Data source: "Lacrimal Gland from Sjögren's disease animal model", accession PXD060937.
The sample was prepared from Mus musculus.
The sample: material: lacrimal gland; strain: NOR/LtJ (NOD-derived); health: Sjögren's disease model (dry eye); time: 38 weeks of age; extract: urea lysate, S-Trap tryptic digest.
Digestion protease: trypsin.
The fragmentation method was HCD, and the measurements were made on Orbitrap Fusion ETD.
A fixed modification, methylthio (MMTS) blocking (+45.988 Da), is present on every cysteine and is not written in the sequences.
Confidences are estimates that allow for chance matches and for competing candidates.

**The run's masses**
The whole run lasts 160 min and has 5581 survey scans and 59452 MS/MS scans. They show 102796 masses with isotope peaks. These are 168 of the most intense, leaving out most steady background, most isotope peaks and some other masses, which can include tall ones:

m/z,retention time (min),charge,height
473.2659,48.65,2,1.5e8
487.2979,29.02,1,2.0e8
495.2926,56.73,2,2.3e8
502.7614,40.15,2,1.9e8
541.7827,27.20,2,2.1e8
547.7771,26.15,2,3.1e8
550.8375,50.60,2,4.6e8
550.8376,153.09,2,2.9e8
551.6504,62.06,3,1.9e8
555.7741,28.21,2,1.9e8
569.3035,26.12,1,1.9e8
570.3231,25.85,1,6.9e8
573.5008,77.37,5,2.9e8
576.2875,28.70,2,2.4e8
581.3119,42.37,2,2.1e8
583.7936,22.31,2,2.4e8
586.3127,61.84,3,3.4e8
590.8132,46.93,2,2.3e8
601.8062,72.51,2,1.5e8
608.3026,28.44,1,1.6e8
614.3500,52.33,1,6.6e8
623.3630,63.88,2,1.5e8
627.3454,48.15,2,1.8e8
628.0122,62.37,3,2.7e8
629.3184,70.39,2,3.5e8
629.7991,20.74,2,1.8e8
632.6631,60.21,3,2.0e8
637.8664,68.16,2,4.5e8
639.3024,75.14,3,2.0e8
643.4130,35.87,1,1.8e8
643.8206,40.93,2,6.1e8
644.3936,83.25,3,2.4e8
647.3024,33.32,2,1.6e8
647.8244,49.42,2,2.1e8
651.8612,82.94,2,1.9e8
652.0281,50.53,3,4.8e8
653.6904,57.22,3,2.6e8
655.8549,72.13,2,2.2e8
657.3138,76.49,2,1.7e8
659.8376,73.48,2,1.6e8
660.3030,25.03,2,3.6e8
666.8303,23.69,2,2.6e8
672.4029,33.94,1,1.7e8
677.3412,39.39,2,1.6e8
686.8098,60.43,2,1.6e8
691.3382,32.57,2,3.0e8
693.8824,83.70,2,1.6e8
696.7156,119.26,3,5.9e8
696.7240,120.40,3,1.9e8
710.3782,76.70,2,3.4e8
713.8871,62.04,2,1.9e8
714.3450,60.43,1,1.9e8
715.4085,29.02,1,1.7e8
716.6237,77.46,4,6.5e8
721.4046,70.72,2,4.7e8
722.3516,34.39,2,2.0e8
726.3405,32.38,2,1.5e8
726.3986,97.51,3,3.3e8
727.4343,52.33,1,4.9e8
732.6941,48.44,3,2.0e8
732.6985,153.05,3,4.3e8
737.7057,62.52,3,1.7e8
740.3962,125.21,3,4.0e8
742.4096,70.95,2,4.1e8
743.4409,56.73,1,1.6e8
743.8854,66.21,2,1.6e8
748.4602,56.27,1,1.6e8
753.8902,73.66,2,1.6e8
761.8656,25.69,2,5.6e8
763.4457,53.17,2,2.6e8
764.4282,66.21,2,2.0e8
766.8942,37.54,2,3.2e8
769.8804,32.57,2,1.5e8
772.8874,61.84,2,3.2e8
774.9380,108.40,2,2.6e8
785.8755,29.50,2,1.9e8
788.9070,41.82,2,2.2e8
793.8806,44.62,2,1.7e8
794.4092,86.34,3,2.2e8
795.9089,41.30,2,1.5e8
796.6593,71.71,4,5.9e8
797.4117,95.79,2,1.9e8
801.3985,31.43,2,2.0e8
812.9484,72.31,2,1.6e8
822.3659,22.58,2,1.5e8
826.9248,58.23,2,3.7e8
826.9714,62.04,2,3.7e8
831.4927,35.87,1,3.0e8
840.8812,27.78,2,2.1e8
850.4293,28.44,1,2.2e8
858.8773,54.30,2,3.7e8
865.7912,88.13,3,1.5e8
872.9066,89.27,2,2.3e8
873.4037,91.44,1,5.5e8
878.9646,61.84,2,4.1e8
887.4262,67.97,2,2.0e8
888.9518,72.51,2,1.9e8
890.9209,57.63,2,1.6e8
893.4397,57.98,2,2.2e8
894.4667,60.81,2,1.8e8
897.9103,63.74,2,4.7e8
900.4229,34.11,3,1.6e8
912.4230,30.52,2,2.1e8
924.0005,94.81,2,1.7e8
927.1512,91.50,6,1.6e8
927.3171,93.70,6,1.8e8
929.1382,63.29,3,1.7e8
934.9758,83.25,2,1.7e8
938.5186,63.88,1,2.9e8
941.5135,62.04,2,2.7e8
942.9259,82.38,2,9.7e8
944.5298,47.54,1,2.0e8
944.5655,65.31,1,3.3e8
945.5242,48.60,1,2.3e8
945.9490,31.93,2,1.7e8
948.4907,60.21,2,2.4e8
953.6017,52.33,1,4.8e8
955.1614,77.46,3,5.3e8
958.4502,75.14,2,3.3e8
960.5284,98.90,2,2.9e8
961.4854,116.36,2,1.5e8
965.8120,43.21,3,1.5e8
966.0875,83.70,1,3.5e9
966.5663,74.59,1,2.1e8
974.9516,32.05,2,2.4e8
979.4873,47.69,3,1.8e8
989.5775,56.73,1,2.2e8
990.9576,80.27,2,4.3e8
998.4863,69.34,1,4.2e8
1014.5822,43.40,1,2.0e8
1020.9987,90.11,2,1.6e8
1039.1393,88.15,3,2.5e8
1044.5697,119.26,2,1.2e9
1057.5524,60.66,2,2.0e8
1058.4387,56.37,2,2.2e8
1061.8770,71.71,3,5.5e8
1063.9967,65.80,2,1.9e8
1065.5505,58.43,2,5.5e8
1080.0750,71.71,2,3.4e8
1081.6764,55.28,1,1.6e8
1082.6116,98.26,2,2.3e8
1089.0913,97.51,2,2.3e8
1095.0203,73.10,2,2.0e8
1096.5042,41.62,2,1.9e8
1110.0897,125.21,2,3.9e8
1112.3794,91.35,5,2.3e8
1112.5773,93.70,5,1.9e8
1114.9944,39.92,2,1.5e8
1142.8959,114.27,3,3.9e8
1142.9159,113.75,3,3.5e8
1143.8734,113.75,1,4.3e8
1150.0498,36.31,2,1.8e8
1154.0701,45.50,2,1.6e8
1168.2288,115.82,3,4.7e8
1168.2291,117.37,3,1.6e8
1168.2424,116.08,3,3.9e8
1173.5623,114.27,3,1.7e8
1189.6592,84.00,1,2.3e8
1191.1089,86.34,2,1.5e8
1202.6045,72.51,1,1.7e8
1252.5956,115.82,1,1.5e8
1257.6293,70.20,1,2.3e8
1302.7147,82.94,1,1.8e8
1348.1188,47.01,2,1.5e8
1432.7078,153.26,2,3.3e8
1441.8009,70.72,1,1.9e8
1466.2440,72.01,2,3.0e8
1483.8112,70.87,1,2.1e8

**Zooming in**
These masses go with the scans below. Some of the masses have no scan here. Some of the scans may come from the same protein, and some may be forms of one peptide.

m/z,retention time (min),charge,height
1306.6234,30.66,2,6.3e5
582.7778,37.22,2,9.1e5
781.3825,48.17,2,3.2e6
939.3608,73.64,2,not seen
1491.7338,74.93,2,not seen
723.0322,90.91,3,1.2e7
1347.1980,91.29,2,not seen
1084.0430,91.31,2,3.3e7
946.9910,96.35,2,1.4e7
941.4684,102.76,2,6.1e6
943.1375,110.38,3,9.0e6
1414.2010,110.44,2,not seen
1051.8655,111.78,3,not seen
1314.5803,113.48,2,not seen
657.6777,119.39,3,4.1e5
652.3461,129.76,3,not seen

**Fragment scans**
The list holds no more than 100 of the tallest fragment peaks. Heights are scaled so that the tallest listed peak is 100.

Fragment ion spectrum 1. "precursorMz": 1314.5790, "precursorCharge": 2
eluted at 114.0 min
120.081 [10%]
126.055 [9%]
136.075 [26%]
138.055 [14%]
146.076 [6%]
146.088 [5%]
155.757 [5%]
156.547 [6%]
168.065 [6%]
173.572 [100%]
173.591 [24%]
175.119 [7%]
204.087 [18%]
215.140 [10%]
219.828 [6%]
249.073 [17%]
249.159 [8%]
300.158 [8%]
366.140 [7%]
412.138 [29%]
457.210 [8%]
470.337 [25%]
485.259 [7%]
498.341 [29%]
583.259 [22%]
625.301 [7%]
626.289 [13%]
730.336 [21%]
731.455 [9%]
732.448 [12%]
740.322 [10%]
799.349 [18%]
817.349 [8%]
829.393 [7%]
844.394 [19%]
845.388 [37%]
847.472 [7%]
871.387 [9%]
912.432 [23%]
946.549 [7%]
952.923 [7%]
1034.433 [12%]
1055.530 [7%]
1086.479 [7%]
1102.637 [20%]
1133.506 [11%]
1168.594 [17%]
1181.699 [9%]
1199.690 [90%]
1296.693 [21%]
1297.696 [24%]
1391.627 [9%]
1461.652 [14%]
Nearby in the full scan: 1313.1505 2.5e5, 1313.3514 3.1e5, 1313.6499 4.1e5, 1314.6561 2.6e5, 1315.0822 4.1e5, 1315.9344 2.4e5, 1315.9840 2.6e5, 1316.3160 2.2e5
Assigned peaks:
mz,ion
136.075,immonium Y
249.073,b2
412.138,b3
625.301,y4
740.322,y5
1034.433,y7
1133.506,y8
1461.652,y11
ID: CVYITPMEALAEQVYMDWYEK - probable
Protein: U5 small nuclear ribonucleoprotein 200 kDa helicase (Snrnp200, Q6P4T2)

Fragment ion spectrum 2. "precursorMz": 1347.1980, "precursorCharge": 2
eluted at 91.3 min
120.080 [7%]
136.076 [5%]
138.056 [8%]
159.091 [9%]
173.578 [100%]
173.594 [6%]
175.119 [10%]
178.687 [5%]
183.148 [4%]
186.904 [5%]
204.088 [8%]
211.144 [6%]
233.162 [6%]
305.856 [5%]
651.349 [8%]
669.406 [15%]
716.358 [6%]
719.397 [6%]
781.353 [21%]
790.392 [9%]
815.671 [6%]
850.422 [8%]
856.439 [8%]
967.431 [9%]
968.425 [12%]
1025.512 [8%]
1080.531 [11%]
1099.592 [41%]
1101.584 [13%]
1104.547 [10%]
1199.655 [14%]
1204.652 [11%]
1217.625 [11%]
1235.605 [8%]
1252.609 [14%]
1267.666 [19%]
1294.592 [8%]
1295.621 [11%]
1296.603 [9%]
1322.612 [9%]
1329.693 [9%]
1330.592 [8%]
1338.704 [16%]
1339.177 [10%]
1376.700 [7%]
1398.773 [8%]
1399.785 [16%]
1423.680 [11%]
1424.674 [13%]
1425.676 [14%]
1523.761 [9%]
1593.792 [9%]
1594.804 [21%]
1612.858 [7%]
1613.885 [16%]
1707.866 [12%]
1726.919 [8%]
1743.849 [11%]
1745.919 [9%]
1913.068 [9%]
Assigned peaks:
mz,ion
120.080,immonium F
159.091,immonium W
175.119,y1
669.406,y6
781.353,b8
967.431,b9
1099.592,y10
1294.592,b12
1398.773,y13
1399.785,y13 M+1
1593.792,b15
1594.804,b15 M+1
1612.858,y15
1743.849,b17-18
ID: LASADGEHWIDVSLVPAFDVLGQPR with an M+1 precursor - probable
Protein: 2'-5'-oligoadenylate synthase 3 (Oas3, Q8VI93)

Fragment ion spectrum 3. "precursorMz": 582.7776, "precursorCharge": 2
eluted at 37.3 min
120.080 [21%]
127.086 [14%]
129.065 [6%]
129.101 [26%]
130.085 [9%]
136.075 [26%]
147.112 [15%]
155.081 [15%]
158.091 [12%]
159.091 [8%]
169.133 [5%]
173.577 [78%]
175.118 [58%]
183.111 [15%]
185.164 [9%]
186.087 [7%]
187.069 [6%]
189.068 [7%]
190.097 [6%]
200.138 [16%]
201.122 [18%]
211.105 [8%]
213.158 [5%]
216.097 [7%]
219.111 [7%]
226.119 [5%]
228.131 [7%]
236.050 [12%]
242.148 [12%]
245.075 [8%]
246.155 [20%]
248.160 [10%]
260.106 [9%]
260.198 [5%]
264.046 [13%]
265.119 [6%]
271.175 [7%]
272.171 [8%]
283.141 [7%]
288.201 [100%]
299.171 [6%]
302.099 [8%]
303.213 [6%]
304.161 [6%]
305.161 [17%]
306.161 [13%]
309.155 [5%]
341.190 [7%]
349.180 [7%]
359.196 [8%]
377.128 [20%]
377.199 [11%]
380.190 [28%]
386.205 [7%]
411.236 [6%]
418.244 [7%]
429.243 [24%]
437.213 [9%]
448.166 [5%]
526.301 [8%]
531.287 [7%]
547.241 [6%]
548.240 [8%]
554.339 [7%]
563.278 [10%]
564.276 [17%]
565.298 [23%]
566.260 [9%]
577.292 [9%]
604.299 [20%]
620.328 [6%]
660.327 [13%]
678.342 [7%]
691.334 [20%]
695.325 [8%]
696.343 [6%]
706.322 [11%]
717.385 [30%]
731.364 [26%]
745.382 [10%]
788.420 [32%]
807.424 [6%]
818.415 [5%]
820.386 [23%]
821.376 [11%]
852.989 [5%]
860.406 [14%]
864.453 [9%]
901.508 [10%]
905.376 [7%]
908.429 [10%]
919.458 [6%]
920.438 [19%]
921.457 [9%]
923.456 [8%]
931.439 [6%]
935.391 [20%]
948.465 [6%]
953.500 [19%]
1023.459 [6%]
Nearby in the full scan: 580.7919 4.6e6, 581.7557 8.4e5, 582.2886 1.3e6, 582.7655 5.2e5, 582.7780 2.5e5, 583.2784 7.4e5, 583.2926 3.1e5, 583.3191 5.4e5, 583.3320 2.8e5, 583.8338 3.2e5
Assigned peaks:
mz,ion
129.101,y1-18
130.085,y1-17
147.112,y1
236.050,a2
264.046,b2
303.213,y2
359.196,y6(2+)
377.128,b3
386.205,y7-17(2+)
418.244,y3
448.166,b4
604.299,y5
717.385,y6
788.420,y7
901.508,y8
ID: NCLALADDRK - probable
Protein: Core histone macro-H2A.1 (Macroh2a1, Q9QZQ8)
Apparently also in the isolation window: AAYEAELGDAR, charge 2, m/z 583.28; its peaks: y1 175.118, y2 246.155, y5 531.287, y6 660.327, y7 731.364, y8 860.406

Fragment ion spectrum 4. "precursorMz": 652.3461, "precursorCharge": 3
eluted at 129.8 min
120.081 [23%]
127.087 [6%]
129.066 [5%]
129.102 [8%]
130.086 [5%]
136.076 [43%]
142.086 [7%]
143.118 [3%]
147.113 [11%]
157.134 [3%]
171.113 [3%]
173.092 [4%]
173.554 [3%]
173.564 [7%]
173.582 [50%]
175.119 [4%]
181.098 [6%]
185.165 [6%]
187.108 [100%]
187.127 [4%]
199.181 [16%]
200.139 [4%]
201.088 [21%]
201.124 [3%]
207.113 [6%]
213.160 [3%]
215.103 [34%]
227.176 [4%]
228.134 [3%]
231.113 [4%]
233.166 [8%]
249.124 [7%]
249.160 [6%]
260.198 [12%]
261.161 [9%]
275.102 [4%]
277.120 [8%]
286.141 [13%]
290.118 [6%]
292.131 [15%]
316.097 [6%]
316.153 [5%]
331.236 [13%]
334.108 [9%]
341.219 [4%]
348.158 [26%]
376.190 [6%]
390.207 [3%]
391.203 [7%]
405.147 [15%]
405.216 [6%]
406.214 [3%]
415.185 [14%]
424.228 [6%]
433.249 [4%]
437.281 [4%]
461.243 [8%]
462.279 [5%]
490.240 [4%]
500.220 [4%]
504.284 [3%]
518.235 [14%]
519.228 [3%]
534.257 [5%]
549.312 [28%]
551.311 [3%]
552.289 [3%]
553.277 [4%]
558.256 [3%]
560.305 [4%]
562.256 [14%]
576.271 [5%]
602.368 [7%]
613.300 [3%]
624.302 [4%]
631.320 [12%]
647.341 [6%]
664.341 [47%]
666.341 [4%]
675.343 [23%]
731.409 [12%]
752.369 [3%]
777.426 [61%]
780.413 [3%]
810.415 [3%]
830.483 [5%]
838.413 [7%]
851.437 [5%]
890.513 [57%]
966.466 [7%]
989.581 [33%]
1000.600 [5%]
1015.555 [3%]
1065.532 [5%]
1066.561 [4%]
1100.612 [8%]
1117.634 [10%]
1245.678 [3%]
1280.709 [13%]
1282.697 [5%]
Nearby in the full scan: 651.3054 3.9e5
Assigned peaks:
mz,ion
120.081,immonium F
129.102,y1-18
130.086,y1-17
136.076,immonium Y
143.118,internal VA-28
147.113,y1
171.113,internal VA
173.092,internal AE-28
185.165,internal VL-28
187.108,a2
199.181,internal LI-28
201.088,internal AE
213.160,internal VL
215.103,b2
227.176,internal LI
233.166,internal FL-28
249.124,internal EF-28
260.198,y2
261.161,internal FL
277.120,internal EF
286.141,b3
290.118,internal SMA
292.131,internal YQ
316.097,internal DSM-18
316.153,internal IDS
331.236,y3
334.108,internal DSM
341.219,internal QVL
348.158,internal AEF
390.207,internal EFL
391.203,internal YQV
405.147,internal DSMA
405.216,internal LYQ
415.185,b4
424.228,internal FLY
461.243,internal AEFL
462.279,y4
504.284,internal LYQV
534.257,a5
549.312,y5
552.289,internal FLYQ
562.256,b5
664.341,y6
675.343,b6
777.426,y7
810.415,a7
838.413,b7
890.513,y8
966.466,b8
989.581,y9
1065.532,b9
1100.612,y10-17
1117.634,y10
1280.709,y11
ID: DVAEFLYQVLIDSMALK - confident
Protein: Signal recognition particle receptor subunit beta (Srprb, P47758)

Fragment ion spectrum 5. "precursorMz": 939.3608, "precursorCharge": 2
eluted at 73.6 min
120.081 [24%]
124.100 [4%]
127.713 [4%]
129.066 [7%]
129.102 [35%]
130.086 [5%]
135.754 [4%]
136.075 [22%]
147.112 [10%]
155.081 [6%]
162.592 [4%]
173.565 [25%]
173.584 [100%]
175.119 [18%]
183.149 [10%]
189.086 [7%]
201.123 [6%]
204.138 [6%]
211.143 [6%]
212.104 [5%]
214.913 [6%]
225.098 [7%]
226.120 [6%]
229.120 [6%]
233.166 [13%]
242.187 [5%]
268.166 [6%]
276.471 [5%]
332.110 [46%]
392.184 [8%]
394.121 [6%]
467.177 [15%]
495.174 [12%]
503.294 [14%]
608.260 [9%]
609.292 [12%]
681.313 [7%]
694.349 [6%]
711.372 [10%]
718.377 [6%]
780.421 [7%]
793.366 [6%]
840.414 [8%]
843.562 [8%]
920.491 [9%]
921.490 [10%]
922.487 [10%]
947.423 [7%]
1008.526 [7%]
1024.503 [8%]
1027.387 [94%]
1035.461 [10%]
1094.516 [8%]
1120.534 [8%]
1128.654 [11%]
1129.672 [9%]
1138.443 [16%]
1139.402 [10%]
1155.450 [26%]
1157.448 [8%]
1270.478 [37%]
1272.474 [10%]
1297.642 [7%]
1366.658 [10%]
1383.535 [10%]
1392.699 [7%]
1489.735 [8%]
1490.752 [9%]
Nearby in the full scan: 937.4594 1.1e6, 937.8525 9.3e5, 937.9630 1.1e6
Assigned peaks:
mz,ion
136.075,immonium Y
175.119,y1
189.086,a2
332.110,b3
392.184,internal DYL
467.177,a4
495.174,b4
503.294,y4
608.260,b5
1027.387,y8
1155.450,y9
1270.478,y10
1383.535,y11
ID: TDDYLDQPCCETINR - confident
Protein: Rab GDP dissociation inhibitor beta (Gdi2, Q61598)

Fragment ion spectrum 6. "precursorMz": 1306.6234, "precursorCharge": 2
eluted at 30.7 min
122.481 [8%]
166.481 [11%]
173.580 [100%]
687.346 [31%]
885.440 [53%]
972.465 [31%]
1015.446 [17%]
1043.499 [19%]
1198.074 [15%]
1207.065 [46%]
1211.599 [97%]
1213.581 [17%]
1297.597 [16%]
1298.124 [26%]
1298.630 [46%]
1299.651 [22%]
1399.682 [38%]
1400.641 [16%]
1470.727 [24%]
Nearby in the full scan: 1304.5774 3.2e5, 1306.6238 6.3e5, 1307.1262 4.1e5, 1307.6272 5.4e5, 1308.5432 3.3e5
Assigned peaks:
mz,ion
687.346,y6
885.440,y8
972.465,y9
1043.499,y10
1198.074,y24-18(2+)
1207.065,y24(2+)
1211.599,y12
1213.581,b12
1297.597,precursor-18(2+)
1298.124,precursor-17(2+)
1298.630,y13
1399.682,y14
1470.727,y15
ID: AKPAAQSEEETATSPAASPTPQSAER - probable
Protein: Eukaryotic translation initiation factor 3 subunit B (Eif3b, Q8JZQ9)

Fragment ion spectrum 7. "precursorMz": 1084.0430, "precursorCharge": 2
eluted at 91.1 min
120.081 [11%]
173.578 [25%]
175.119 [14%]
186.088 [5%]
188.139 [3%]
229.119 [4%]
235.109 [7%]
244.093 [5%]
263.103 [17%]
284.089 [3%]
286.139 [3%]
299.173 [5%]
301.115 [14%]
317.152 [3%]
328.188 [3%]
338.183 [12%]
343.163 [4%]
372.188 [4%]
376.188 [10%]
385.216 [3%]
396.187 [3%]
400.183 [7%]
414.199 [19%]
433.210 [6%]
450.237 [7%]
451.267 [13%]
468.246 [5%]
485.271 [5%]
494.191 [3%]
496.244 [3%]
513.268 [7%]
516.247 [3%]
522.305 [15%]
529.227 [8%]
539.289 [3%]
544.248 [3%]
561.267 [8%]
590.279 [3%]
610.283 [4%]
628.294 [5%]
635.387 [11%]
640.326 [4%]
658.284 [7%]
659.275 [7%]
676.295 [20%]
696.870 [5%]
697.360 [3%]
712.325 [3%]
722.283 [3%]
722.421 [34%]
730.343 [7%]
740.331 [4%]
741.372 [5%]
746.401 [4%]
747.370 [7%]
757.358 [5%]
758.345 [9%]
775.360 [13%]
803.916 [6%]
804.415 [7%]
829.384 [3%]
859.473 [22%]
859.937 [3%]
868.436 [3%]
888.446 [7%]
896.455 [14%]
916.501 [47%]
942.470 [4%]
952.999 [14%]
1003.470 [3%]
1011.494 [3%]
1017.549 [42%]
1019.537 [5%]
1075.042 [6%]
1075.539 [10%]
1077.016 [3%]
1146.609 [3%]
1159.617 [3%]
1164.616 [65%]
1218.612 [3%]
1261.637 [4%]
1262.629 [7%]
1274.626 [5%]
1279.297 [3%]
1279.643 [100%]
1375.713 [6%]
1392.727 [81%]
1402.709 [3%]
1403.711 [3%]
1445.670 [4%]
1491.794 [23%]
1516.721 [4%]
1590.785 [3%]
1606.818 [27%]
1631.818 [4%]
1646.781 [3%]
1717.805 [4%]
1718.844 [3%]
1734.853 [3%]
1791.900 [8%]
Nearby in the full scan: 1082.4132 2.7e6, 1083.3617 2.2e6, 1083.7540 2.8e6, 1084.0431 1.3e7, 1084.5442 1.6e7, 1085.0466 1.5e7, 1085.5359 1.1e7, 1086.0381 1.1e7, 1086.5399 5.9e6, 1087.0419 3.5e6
Assigned peaks:
mz,ion
120.081,immonium F
175.119,y1
186.088,internal GQ
229.119,internal DL
235.109,a2
244.093,internal QD
263.103,b2
286.139,internal DLG
299.173,internal LGQ
301.115,internal GQD
328.188,internal DVI
338.183,y2
343.163,internal QDV
376.188,b3
400.183,internal GQDV
414.199,internal DLGQ
433.210,b4
451.267,y3
522.305,y4
561.267,b5
635.387,y5
640.326,y11(2+)
658.284,b6-18
676.295,b6
696.870,y12(2+)
722.421,y6
746.401,y13(2+)
747.370,a7
757.358,b7-18
775.360,b7
803.916,y14(2+)
804.415,y14(2+) M+1
859.473,y7
888.446,b8
896.455,y16(2+)
916.501,y8
952.999,y17(2+)
1003.470,b9
1017.549,y9
1075.042,precursor-18(2+)
1075.539,precursor-17(2+)
1146.609,y10-18
1164.616,y10
1261.637,y11-18
1279.643,y11
1375.713,y12-17
1392.727,y12
1445.670,b13
1491.794,y13
1606.818,y14
1791.900,y16
ID: FDLGQDVIDFTGHSLALYR - confident
Protein: Rab GDP dissociation inhibitor beta (Gdi2, Q61598)

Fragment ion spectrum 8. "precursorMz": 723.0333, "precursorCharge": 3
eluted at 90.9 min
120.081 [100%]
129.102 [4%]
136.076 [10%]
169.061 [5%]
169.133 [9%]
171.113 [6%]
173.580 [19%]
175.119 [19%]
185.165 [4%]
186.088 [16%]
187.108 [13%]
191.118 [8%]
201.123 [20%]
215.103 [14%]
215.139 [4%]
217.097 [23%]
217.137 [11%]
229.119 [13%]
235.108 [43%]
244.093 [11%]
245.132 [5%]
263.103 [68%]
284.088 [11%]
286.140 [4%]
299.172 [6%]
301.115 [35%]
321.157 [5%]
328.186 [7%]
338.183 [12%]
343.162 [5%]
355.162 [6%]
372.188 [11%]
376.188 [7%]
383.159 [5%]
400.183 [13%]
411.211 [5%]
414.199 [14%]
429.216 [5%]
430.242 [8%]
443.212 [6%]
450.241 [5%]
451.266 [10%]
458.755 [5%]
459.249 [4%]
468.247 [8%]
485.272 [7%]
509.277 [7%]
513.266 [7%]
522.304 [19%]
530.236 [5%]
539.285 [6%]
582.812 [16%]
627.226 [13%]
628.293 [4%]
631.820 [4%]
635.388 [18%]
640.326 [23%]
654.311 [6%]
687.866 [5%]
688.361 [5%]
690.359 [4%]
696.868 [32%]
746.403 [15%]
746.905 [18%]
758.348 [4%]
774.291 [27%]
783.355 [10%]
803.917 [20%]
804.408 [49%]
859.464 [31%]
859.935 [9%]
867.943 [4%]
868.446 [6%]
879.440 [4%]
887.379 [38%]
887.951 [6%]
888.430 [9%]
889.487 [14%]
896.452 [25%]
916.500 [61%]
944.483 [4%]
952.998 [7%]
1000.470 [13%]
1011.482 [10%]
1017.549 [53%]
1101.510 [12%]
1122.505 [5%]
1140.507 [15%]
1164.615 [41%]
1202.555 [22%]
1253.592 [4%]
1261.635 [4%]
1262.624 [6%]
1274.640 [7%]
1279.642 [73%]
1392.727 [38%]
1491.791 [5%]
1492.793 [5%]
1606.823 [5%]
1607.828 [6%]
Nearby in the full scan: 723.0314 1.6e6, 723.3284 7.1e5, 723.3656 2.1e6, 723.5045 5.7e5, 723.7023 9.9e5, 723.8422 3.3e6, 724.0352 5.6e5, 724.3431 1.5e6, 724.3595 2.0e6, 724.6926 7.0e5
Same neutral mass as scan 7, at another charge and at about the same time. Shared peaks include scan 7's y12, y12(2+), y13, y13(2+), y14, y14(2+), y16(2+) and y17(2+).
Assigned peaks:
mz,ion
120.081,immonium F
136.076,immonium Y
171.113,internal LG
175.119,y1
186.088,internal GQ
187.108,internal DV-28
201.123,internal SL
215.103,internal DV
229.119,internal DL
235.108,a2
244.093,internal QD
263.103,b2
286.140,internal DLG
299.172,internal LGQ
301.115,internal GQD
321.157,y2-17
328.186,internal DVI
338.183,y2
343.162,internal QDV
376.188,b3
400.183,internal GQDV
414.199,internal DLGQ
430.242,y7(2+)
443.212,internal DVID
450.241,y8-17(2+)
451.266,y3
458.755,y8(2+)
509.277,y9(2+)
522.304,y4
582.812,y10(2+)
635.388,y5
640.326,y11(2+)
687.866,y12-18(2+)
688.361,y12-17(2+)
696.868,y12(2+)
746.403,y13(2+)
746.905,y13(2+) M+1
803.917,y14(2+)
867.943,y15(2+)
868.446,y15(2+) M+1
896.452,y16(2+)
916.500,y8
944.483,y17-17(2+)
952.998,y17(2+)
1017.549,y9
1164.615,y10
1261.635,y11-18
1262.624,y11-17
1279.642,y11
1392.727,y12
1491.791,y13
1492.793,y13 M+1
1606.823,y14
1607.828,y14 M+1
ID: FDLGQDVIDFTGHSLALYR - confident
Protein: Rab GDP dissociation inhibitor beta (Gdi2, Q61598)
Apparently also in the isolation window: LMTTILFSSECR, charge 2, m/z 723.84; its peaks: b2 245.132, y5 627.226, y6 774.291, y7 887.379, y9 1101.510, y10 1202.555

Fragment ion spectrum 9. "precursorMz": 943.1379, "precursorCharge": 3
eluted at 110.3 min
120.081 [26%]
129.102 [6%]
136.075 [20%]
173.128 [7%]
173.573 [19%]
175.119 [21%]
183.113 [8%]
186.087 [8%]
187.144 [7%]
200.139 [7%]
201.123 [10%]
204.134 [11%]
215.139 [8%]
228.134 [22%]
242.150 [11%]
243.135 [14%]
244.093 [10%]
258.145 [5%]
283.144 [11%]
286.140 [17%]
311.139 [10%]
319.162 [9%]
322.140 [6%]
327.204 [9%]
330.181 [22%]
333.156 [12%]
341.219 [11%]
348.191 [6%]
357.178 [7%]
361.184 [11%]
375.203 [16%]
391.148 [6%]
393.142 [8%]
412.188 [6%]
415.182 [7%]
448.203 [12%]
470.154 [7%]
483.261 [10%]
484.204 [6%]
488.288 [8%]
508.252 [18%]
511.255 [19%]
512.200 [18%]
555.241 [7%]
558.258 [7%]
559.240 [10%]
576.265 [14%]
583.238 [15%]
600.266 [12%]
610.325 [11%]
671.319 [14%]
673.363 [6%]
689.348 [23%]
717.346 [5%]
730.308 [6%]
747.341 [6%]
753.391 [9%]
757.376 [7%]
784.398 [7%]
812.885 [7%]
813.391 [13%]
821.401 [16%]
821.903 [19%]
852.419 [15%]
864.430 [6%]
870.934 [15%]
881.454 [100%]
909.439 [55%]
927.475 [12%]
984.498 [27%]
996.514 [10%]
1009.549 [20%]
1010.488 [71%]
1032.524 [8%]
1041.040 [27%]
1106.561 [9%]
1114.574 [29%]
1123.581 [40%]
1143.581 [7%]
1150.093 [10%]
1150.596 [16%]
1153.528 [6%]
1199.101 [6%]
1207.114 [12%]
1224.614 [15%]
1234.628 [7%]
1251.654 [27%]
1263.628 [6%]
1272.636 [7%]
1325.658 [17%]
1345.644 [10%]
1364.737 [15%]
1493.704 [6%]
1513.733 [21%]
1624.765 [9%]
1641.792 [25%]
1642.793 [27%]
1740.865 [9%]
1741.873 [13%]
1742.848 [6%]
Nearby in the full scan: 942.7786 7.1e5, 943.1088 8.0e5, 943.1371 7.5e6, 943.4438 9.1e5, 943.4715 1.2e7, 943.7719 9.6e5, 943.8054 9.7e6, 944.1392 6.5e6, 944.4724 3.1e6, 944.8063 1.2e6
Assigned peaks:
mz,ion
120.081,immonium F
136.075,immonium Y
175.119,y1
186.087,internal NA
200.139,internal LN-28
215.139,internal LE-28
228.134,internal LN
242.150,internal IQ
243.135,internal LE
244.093,internal EN
258.145,a3
283.144,internal YF-28
286.140,b3
311.139,internal YF
327.204,internal NLV
333.156,internal NAF
341.219,internal LNL
357.178,internal LEN
361.184,y3
375.203,internal FLN
391.148,internal QCI
415.182,b4
488.288,internal FLNL
508.252,y4
512.200,b5-17
583.238,b6-17
600.266,b6
671.319,y5
730.308,b7-17
757.376,y12(2+)
784.398,y6
812.885,y13-17(2+)
813.391,y13-17(2+) M+1
821.401,y13(2+)
821.903,y13(2+) M+1
864.430,y7-17
870.934,y14(2+)
881.454,y7
927.475,y15(2+)
984.498,y16(2+)
1009.549,y8
1032.524,y17-17(2+)
1041.040,y17(2+)
1106.561,y9-17
1114.574,y18(2+)
1150.093,y19(2+)
1150.596,y19(2+) M+1
1207.114,y20(2+)
1234.628,y10-17
1251.654,y10
1364.737,y11
1513.733,y12
1624.765,y13-17
1641.792,y13
1642.793,y13 M+1
1740.865,y14
1741.873,y14 M+1
ID: GDLENAFLNLVQCIQNKPLYFADR - confident
Protein: Annexin A2 (Anxa2, P07356)
Apparently also in the isolation window: VTFYVNENGQCSLTTITGYLQEDGK, charge 3, m/z 942.77; its peaks: b2 201.123, y2 204.134, y3 319.162, b3 348.191, y4 448.203, b4 511.255, y5 576.265, b5 610.325, y6 689.348, y8 909.439, y9 1010.488, y11 1224.614, y12 1325.658

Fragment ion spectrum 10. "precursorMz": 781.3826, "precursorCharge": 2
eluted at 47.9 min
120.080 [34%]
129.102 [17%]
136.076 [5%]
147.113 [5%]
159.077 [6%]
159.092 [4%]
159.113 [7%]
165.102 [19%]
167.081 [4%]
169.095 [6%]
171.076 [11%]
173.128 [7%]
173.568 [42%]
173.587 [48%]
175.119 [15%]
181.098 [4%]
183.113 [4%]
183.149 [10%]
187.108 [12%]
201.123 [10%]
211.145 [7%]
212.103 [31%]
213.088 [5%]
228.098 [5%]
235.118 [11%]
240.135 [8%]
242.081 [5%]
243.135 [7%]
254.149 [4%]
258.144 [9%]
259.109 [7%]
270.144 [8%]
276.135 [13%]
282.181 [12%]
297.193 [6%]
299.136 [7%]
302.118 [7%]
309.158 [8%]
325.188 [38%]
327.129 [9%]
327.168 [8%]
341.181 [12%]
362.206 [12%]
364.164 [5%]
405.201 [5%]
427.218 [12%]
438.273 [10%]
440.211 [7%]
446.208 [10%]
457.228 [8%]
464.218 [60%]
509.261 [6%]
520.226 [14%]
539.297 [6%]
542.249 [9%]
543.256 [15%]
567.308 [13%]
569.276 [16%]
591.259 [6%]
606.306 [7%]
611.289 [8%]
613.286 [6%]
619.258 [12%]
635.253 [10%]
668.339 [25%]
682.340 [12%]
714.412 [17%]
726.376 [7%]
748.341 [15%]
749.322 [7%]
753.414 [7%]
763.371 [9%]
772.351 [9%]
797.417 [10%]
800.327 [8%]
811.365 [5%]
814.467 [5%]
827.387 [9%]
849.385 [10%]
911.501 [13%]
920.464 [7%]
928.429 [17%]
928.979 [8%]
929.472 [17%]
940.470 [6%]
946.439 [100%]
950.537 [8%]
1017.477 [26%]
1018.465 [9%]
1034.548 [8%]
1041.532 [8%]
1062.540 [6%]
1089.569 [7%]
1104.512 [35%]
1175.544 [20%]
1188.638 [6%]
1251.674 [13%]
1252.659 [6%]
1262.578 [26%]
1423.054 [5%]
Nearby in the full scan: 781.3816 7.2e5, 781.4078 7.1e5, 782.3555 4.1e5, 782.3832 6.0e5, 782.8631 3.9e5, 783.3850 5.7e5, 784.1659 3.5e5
Assigned peaks:
mz,ion
129.102,y1-18
147.113,y1
159.113,a2
169.095,b2-18
187.108,b2
258.144,y2-18
270.144,internal APT
282.181,b3-18
327.168,internal ASAP
405.201,y3
427.218,internal PTLD
520.226,y4
542.249,internal PTLDD
635.253,y5
748.341,y6
849.385,y7
928.429,y8-18
946.439,y8
1017.477,y9
1104.512,y10
1175.544,y11
1262.578,y12
ID: VSLSASAPTLDDEEK - confident
Protein: Marginal zone B- and B1-cell-specific protein (Mzb1, Q9D8I1)

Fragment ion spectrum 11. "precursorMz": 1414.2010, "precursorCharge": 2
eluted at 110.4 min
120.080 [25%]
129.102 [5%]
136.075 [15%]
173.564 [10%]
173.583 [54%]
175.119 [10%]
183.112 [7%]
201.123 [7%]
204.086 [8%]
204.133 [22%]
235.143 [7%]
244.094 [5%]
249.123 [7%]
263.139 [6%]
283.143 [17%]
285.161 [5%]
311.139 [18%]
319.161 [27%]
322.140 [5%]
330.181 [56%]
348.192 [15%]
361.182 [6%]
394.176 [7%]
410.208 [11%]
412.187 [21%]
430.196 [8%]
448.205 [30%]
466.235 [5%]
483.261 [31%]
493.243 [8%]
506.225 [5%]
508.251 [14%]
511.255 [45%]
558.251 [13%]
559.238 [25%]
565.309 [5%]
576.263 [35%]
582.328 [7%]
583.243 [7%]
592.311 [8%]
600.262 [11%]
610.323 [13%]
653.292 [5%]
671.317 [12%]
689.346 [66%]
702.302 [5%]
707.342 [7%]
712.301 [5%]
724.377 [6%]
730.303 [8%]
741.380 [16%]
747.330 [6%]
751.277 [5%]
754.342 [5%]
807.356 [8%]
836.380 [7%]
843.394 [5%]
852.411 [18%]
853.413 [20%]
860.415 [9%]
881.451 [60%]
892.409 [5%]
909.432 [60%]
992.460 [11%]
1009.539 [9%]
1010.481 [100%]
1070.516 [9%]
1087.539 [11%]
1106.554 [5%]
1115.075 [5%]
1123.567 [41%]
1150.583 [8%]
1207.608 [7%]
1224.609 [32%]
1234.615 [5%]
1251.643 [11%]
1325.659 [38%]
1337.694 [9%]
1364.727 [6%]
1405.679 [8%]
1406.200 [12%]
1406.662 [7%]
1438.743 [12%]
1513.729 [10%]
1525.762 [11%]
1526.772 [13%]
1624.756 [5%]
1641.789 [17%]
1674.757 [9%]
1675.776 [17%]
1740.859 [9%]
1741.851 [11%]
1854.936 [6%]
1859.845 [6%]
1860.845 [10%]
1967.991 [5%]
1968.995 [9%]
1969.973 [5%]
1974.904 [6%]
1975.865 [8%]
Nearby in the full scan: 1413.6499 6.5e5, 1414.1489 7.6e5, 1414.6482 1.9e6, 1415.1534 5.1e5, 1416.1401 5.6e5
The same neutral mass as scan 9, in a different charge state and at about the same time. Recurring here: that scan's y5, y7, y8, y10, y11, y12, y13 and y14.
Assigned peaks:
mz,ion
120.080,immonium F
136.075,immonium Y
175.119,y1
361.182,y3
508.251,y4
583.243,b6-17
592.311,internal PLYFA
600.262,b6
671.317,y5
707.342,internal PLYFAD
730.303,b7-17
747.330,b7
843.394,b8-17
860.415,b8
881.451,y7
1009.539,y8
1070.516,b10-17
1087.539,b10
1106.554,y9-17
1234.615,y10-17
1251.643,y10
1364.727,y11
1405.679,precursor-17(2+)
1513.729,y12
1624.756,y13-17
1641.789,y13
1740.859,y14
1741.851,y14 M+1
1967.991,y16
1968.995,y16 M+1
ID: GDLENAFLNLVQCIQNKPLYFADR - confident
Protein: Annexin A2 (Anxa2, P07356)
Apparently also in the isolation window: VTFYVNENGQCSLTTITGYLQEDGK, charge 2, m/z 1413.65; its peaks: b2 201.123, y2 204.133, y3 319.161, b3 348.192, y4 448.205, b4 511.255, y5 576.263, b5 610.323, y6 689.346, y7 852.411, b7 853.413, y8 909.432, y9 1010.481, y10 1123.567, y11 1224.609, y12 1325.659, y13 1438.743, y17 1859.845, b18 1974.904

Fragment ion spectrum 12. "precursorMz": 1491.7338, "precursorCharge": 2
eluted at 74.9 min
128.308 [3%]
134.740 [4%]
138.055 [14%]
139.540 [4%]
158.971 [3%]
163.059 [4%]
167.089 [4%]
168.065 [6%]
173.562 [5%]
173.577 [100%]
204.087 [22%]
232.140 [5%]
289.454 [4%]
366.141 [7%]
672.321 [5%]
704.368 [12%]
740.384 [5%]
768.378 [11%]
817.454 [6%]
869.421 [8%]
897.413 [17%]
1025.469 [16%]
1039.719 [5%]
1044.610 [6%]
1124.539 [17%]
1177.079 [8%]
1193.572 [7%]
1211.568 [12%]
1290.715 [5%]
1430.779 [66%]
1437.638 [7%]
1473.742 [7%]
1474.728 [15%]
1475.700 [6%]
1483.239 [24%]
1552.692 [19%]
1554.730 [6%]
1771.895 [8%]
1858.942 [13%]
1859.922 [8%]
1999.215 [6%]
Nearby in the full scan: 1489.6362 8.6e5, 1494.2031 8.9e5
Assigned peaks:
mz,ion
232.140,y2
704.368,y7
768.378,b7
817.454,y8
869.421,a8
897.413,b8
1025.469,b9
1124.539,b10
1193.572,b11-18
1211.568,b11
1430.779,y14
1483.239,precursor-17(2+)
1552.692,b14
1771.895,y17
1858.942,y18
ID: GLTMLDHEQVSPEDPGAQFLIQTGSVGR - probable
Protein: SUMO-activating enzyme subunit 1 (Sae1, Q9R1T2)

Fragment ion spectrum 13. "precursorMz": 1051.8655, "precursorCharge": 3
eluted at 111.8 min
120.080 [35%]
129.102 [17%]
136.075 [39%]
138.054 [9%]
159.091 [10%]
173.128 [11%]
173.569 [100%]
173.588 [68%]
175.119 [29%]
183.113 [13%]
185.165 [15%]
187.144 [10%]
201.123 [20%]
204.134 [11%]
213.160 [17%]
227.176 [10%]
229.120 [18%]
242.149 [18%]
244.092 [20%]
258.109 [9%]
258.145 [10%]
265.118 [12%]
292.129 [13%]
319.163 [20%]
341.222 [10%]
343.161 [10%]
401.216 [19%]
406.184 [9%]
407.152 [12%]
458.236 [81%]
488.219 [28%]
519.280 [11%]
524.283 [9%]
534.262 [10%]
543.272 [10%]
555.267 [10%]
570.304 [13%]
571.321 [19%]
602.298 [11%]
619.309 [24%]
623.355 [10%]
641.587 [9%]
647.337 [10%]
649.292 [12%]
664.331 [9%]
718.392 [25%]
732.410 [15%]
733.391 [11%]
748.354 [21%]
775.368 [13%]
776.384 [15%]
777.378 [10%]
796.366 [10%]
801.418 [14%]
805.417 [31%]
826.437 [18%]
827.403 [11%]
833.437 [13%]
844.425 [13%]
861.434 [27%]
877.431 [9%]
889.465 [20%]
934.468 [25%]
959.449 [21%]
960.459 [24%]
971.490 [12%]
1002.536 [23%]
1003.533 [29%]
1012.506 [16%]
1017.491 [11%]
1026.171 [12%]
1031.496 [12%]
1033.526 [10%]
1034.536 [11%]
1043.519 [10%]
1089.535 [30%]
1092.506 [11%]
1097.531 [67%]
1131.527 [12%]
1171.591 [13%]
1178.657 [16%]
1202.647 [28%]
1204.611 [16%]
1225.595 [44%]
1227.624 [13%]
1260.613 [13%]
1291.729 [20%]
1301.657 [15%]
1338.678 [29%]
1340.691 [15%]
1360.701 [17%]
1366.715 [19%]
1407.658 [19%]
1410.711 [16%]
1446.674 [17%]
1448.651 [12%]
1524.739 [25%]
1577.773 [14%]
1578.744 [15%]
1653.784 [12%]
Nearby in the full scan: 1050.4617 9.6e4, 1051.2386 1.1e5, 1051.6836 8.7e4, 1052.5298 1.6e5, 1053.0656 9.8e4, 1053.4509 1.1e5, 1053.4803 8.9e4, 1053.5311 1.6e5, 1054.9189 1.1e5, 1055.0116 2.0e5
Assigned peaks:
mz,ion
120.080,immonium F
136.075,immonium Y
175.119,y1
185.165,a2
213.160,b2
343.161,internal VQD
401.216,y3
458.236,y4
571.321,y5
619.309,b5
718.392,y6
805.417,y7
833.437,a7
844.425,b7-17
861.434,b7
934.468,y8
1089.535,b9
1097.531,y9
1225.595,y10
1338.678,y11
1524.739,y13
ID: IVYQDIEPMIVTVQDALQYESFIGPER - confident
Protein: Aldehyde oxidase 3 (Aox3, G3X982)

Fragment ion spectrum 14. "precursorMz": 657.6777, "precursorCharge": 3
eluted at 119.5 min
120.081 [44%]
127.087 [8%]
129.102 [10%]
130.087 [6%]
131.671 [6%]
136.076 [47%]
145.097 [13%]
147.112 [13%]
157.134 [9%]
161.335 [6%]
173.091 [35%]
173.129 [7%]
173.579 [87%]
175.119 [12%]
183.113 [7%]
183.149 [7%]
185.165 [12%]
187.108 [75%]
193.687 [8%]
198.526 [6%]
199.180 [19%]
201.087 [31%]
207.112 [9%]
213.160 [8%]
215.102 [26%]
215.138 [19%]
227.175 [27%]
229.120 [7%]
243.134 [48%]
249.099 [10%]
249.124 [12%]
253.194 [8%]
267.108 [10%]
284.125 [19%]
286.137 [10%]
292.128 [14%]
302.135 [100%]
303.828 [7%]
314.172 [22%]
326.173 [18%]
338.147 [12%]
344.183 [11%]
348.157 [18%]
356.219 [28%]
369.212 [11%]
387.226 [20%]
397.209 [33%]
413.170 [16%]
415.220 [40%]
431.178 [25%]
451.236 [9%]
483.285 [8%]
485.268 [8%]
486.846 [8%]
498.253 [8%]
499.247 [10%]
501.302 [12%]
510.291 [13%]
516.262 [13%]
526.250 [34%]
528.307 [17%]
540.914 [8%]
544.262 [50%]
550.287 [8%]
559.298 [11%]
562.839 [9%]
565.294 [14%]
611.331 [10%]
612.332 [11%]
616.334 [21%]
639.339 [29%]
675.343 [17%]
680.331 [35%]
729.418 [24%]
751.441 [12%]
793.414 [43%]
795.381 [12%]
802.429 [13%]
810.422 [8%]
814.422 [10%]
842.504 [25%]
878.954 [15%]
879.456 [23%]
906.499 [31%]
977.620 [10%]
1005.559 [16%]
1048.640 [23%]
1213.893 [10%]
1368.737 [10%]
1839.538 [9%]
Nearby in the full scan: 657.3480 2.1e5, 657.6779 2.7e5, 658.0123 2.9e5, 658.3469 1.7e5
Against scan 4, the neutral mass is about 15.99 Da heavier. Shared peaks include scan 4's b2, b3, b6 and y1. Moved by the same mass: that scan's y5 to 565.294, y6 to 680.331, y7 to 793.414, y8 to 906.499, y9 to 1005.559.
Assigned peaks:
mz,ion
120.081,immonium F
129.102,y1-18
130.087,y1-17
136.076,immonium Y
147.112,y1
187.108,a2
215.102,b2
286.137,b3
348.157,internal AEF
397.209,y7(2+)
501.302,y5-64
565.294,y5
675.343,b6
680.331,y6
729.418,y7-64
793.414,y7
878.954,y15(2+)
879.456,y15(2+) M+1
906.499,y8
1005.559,y9
ID: DVAEFLYQVLIDSM[Oxidation]ALK - confident
Protein: Signal recognition particle receptor subunit beta (Srprb, P47758)

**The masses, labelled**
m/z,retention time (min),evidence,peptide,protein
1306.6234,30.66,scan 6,AKPAAQSEEETATSPAASPTPQSAER,Eif3b
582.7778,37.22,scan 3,NCLALADDRK,Macroh2a1
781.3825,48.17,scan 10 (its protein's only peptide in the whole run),VSLSASAPTLDDEEK,Mzb1 (rests on one peptide)
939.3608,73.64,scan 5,TDDYLDQPCCETINR,Gdi2
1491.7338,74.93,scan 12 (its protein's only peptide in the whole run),GLTMLDHEQVSPEDPGAQFLIQTGSVGR,Sae1 (rests on one peptide)
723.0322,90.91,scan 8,FDLGQDVIDFTGHSLALYR,Gdi2
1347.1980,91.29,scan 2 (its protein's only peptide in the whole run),LASADGEHWIDVSLVPAFDVLGQPR with an M+1 precursor,Oas3 (rests on one peptide)
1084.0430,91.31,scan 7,FDLGQDVIDFTGHSLALYR,Gdi2
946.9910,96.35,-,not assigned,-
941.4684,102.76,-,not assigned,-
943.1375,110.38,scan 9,GDLENAFLNLVQCIQNKPLYFADR,Anxa2
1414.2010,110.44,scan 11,GDLENAFLNLVQCIQNKPLYFADR,Anxa2
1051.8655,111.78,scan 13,IVYQDIEPMIVTVQDALQYESFIGPER,Aox3
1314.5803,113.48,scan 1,CVYITPMEALAEQVYMDWYEK,Snrnp200
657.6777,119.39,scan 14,DVAEFLYQVLIDSM[Oxidation]ALK,Srprb
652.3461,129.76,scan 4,DVAEFLYQVLIDSMALK,Srprb

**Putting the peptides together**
- Scans 5, 7 and 8: 2 peptides of Rab GDP dissociation inhibitor beta (Gdi2, Q61598). These scans cover residues 175-208 of its 445 residues.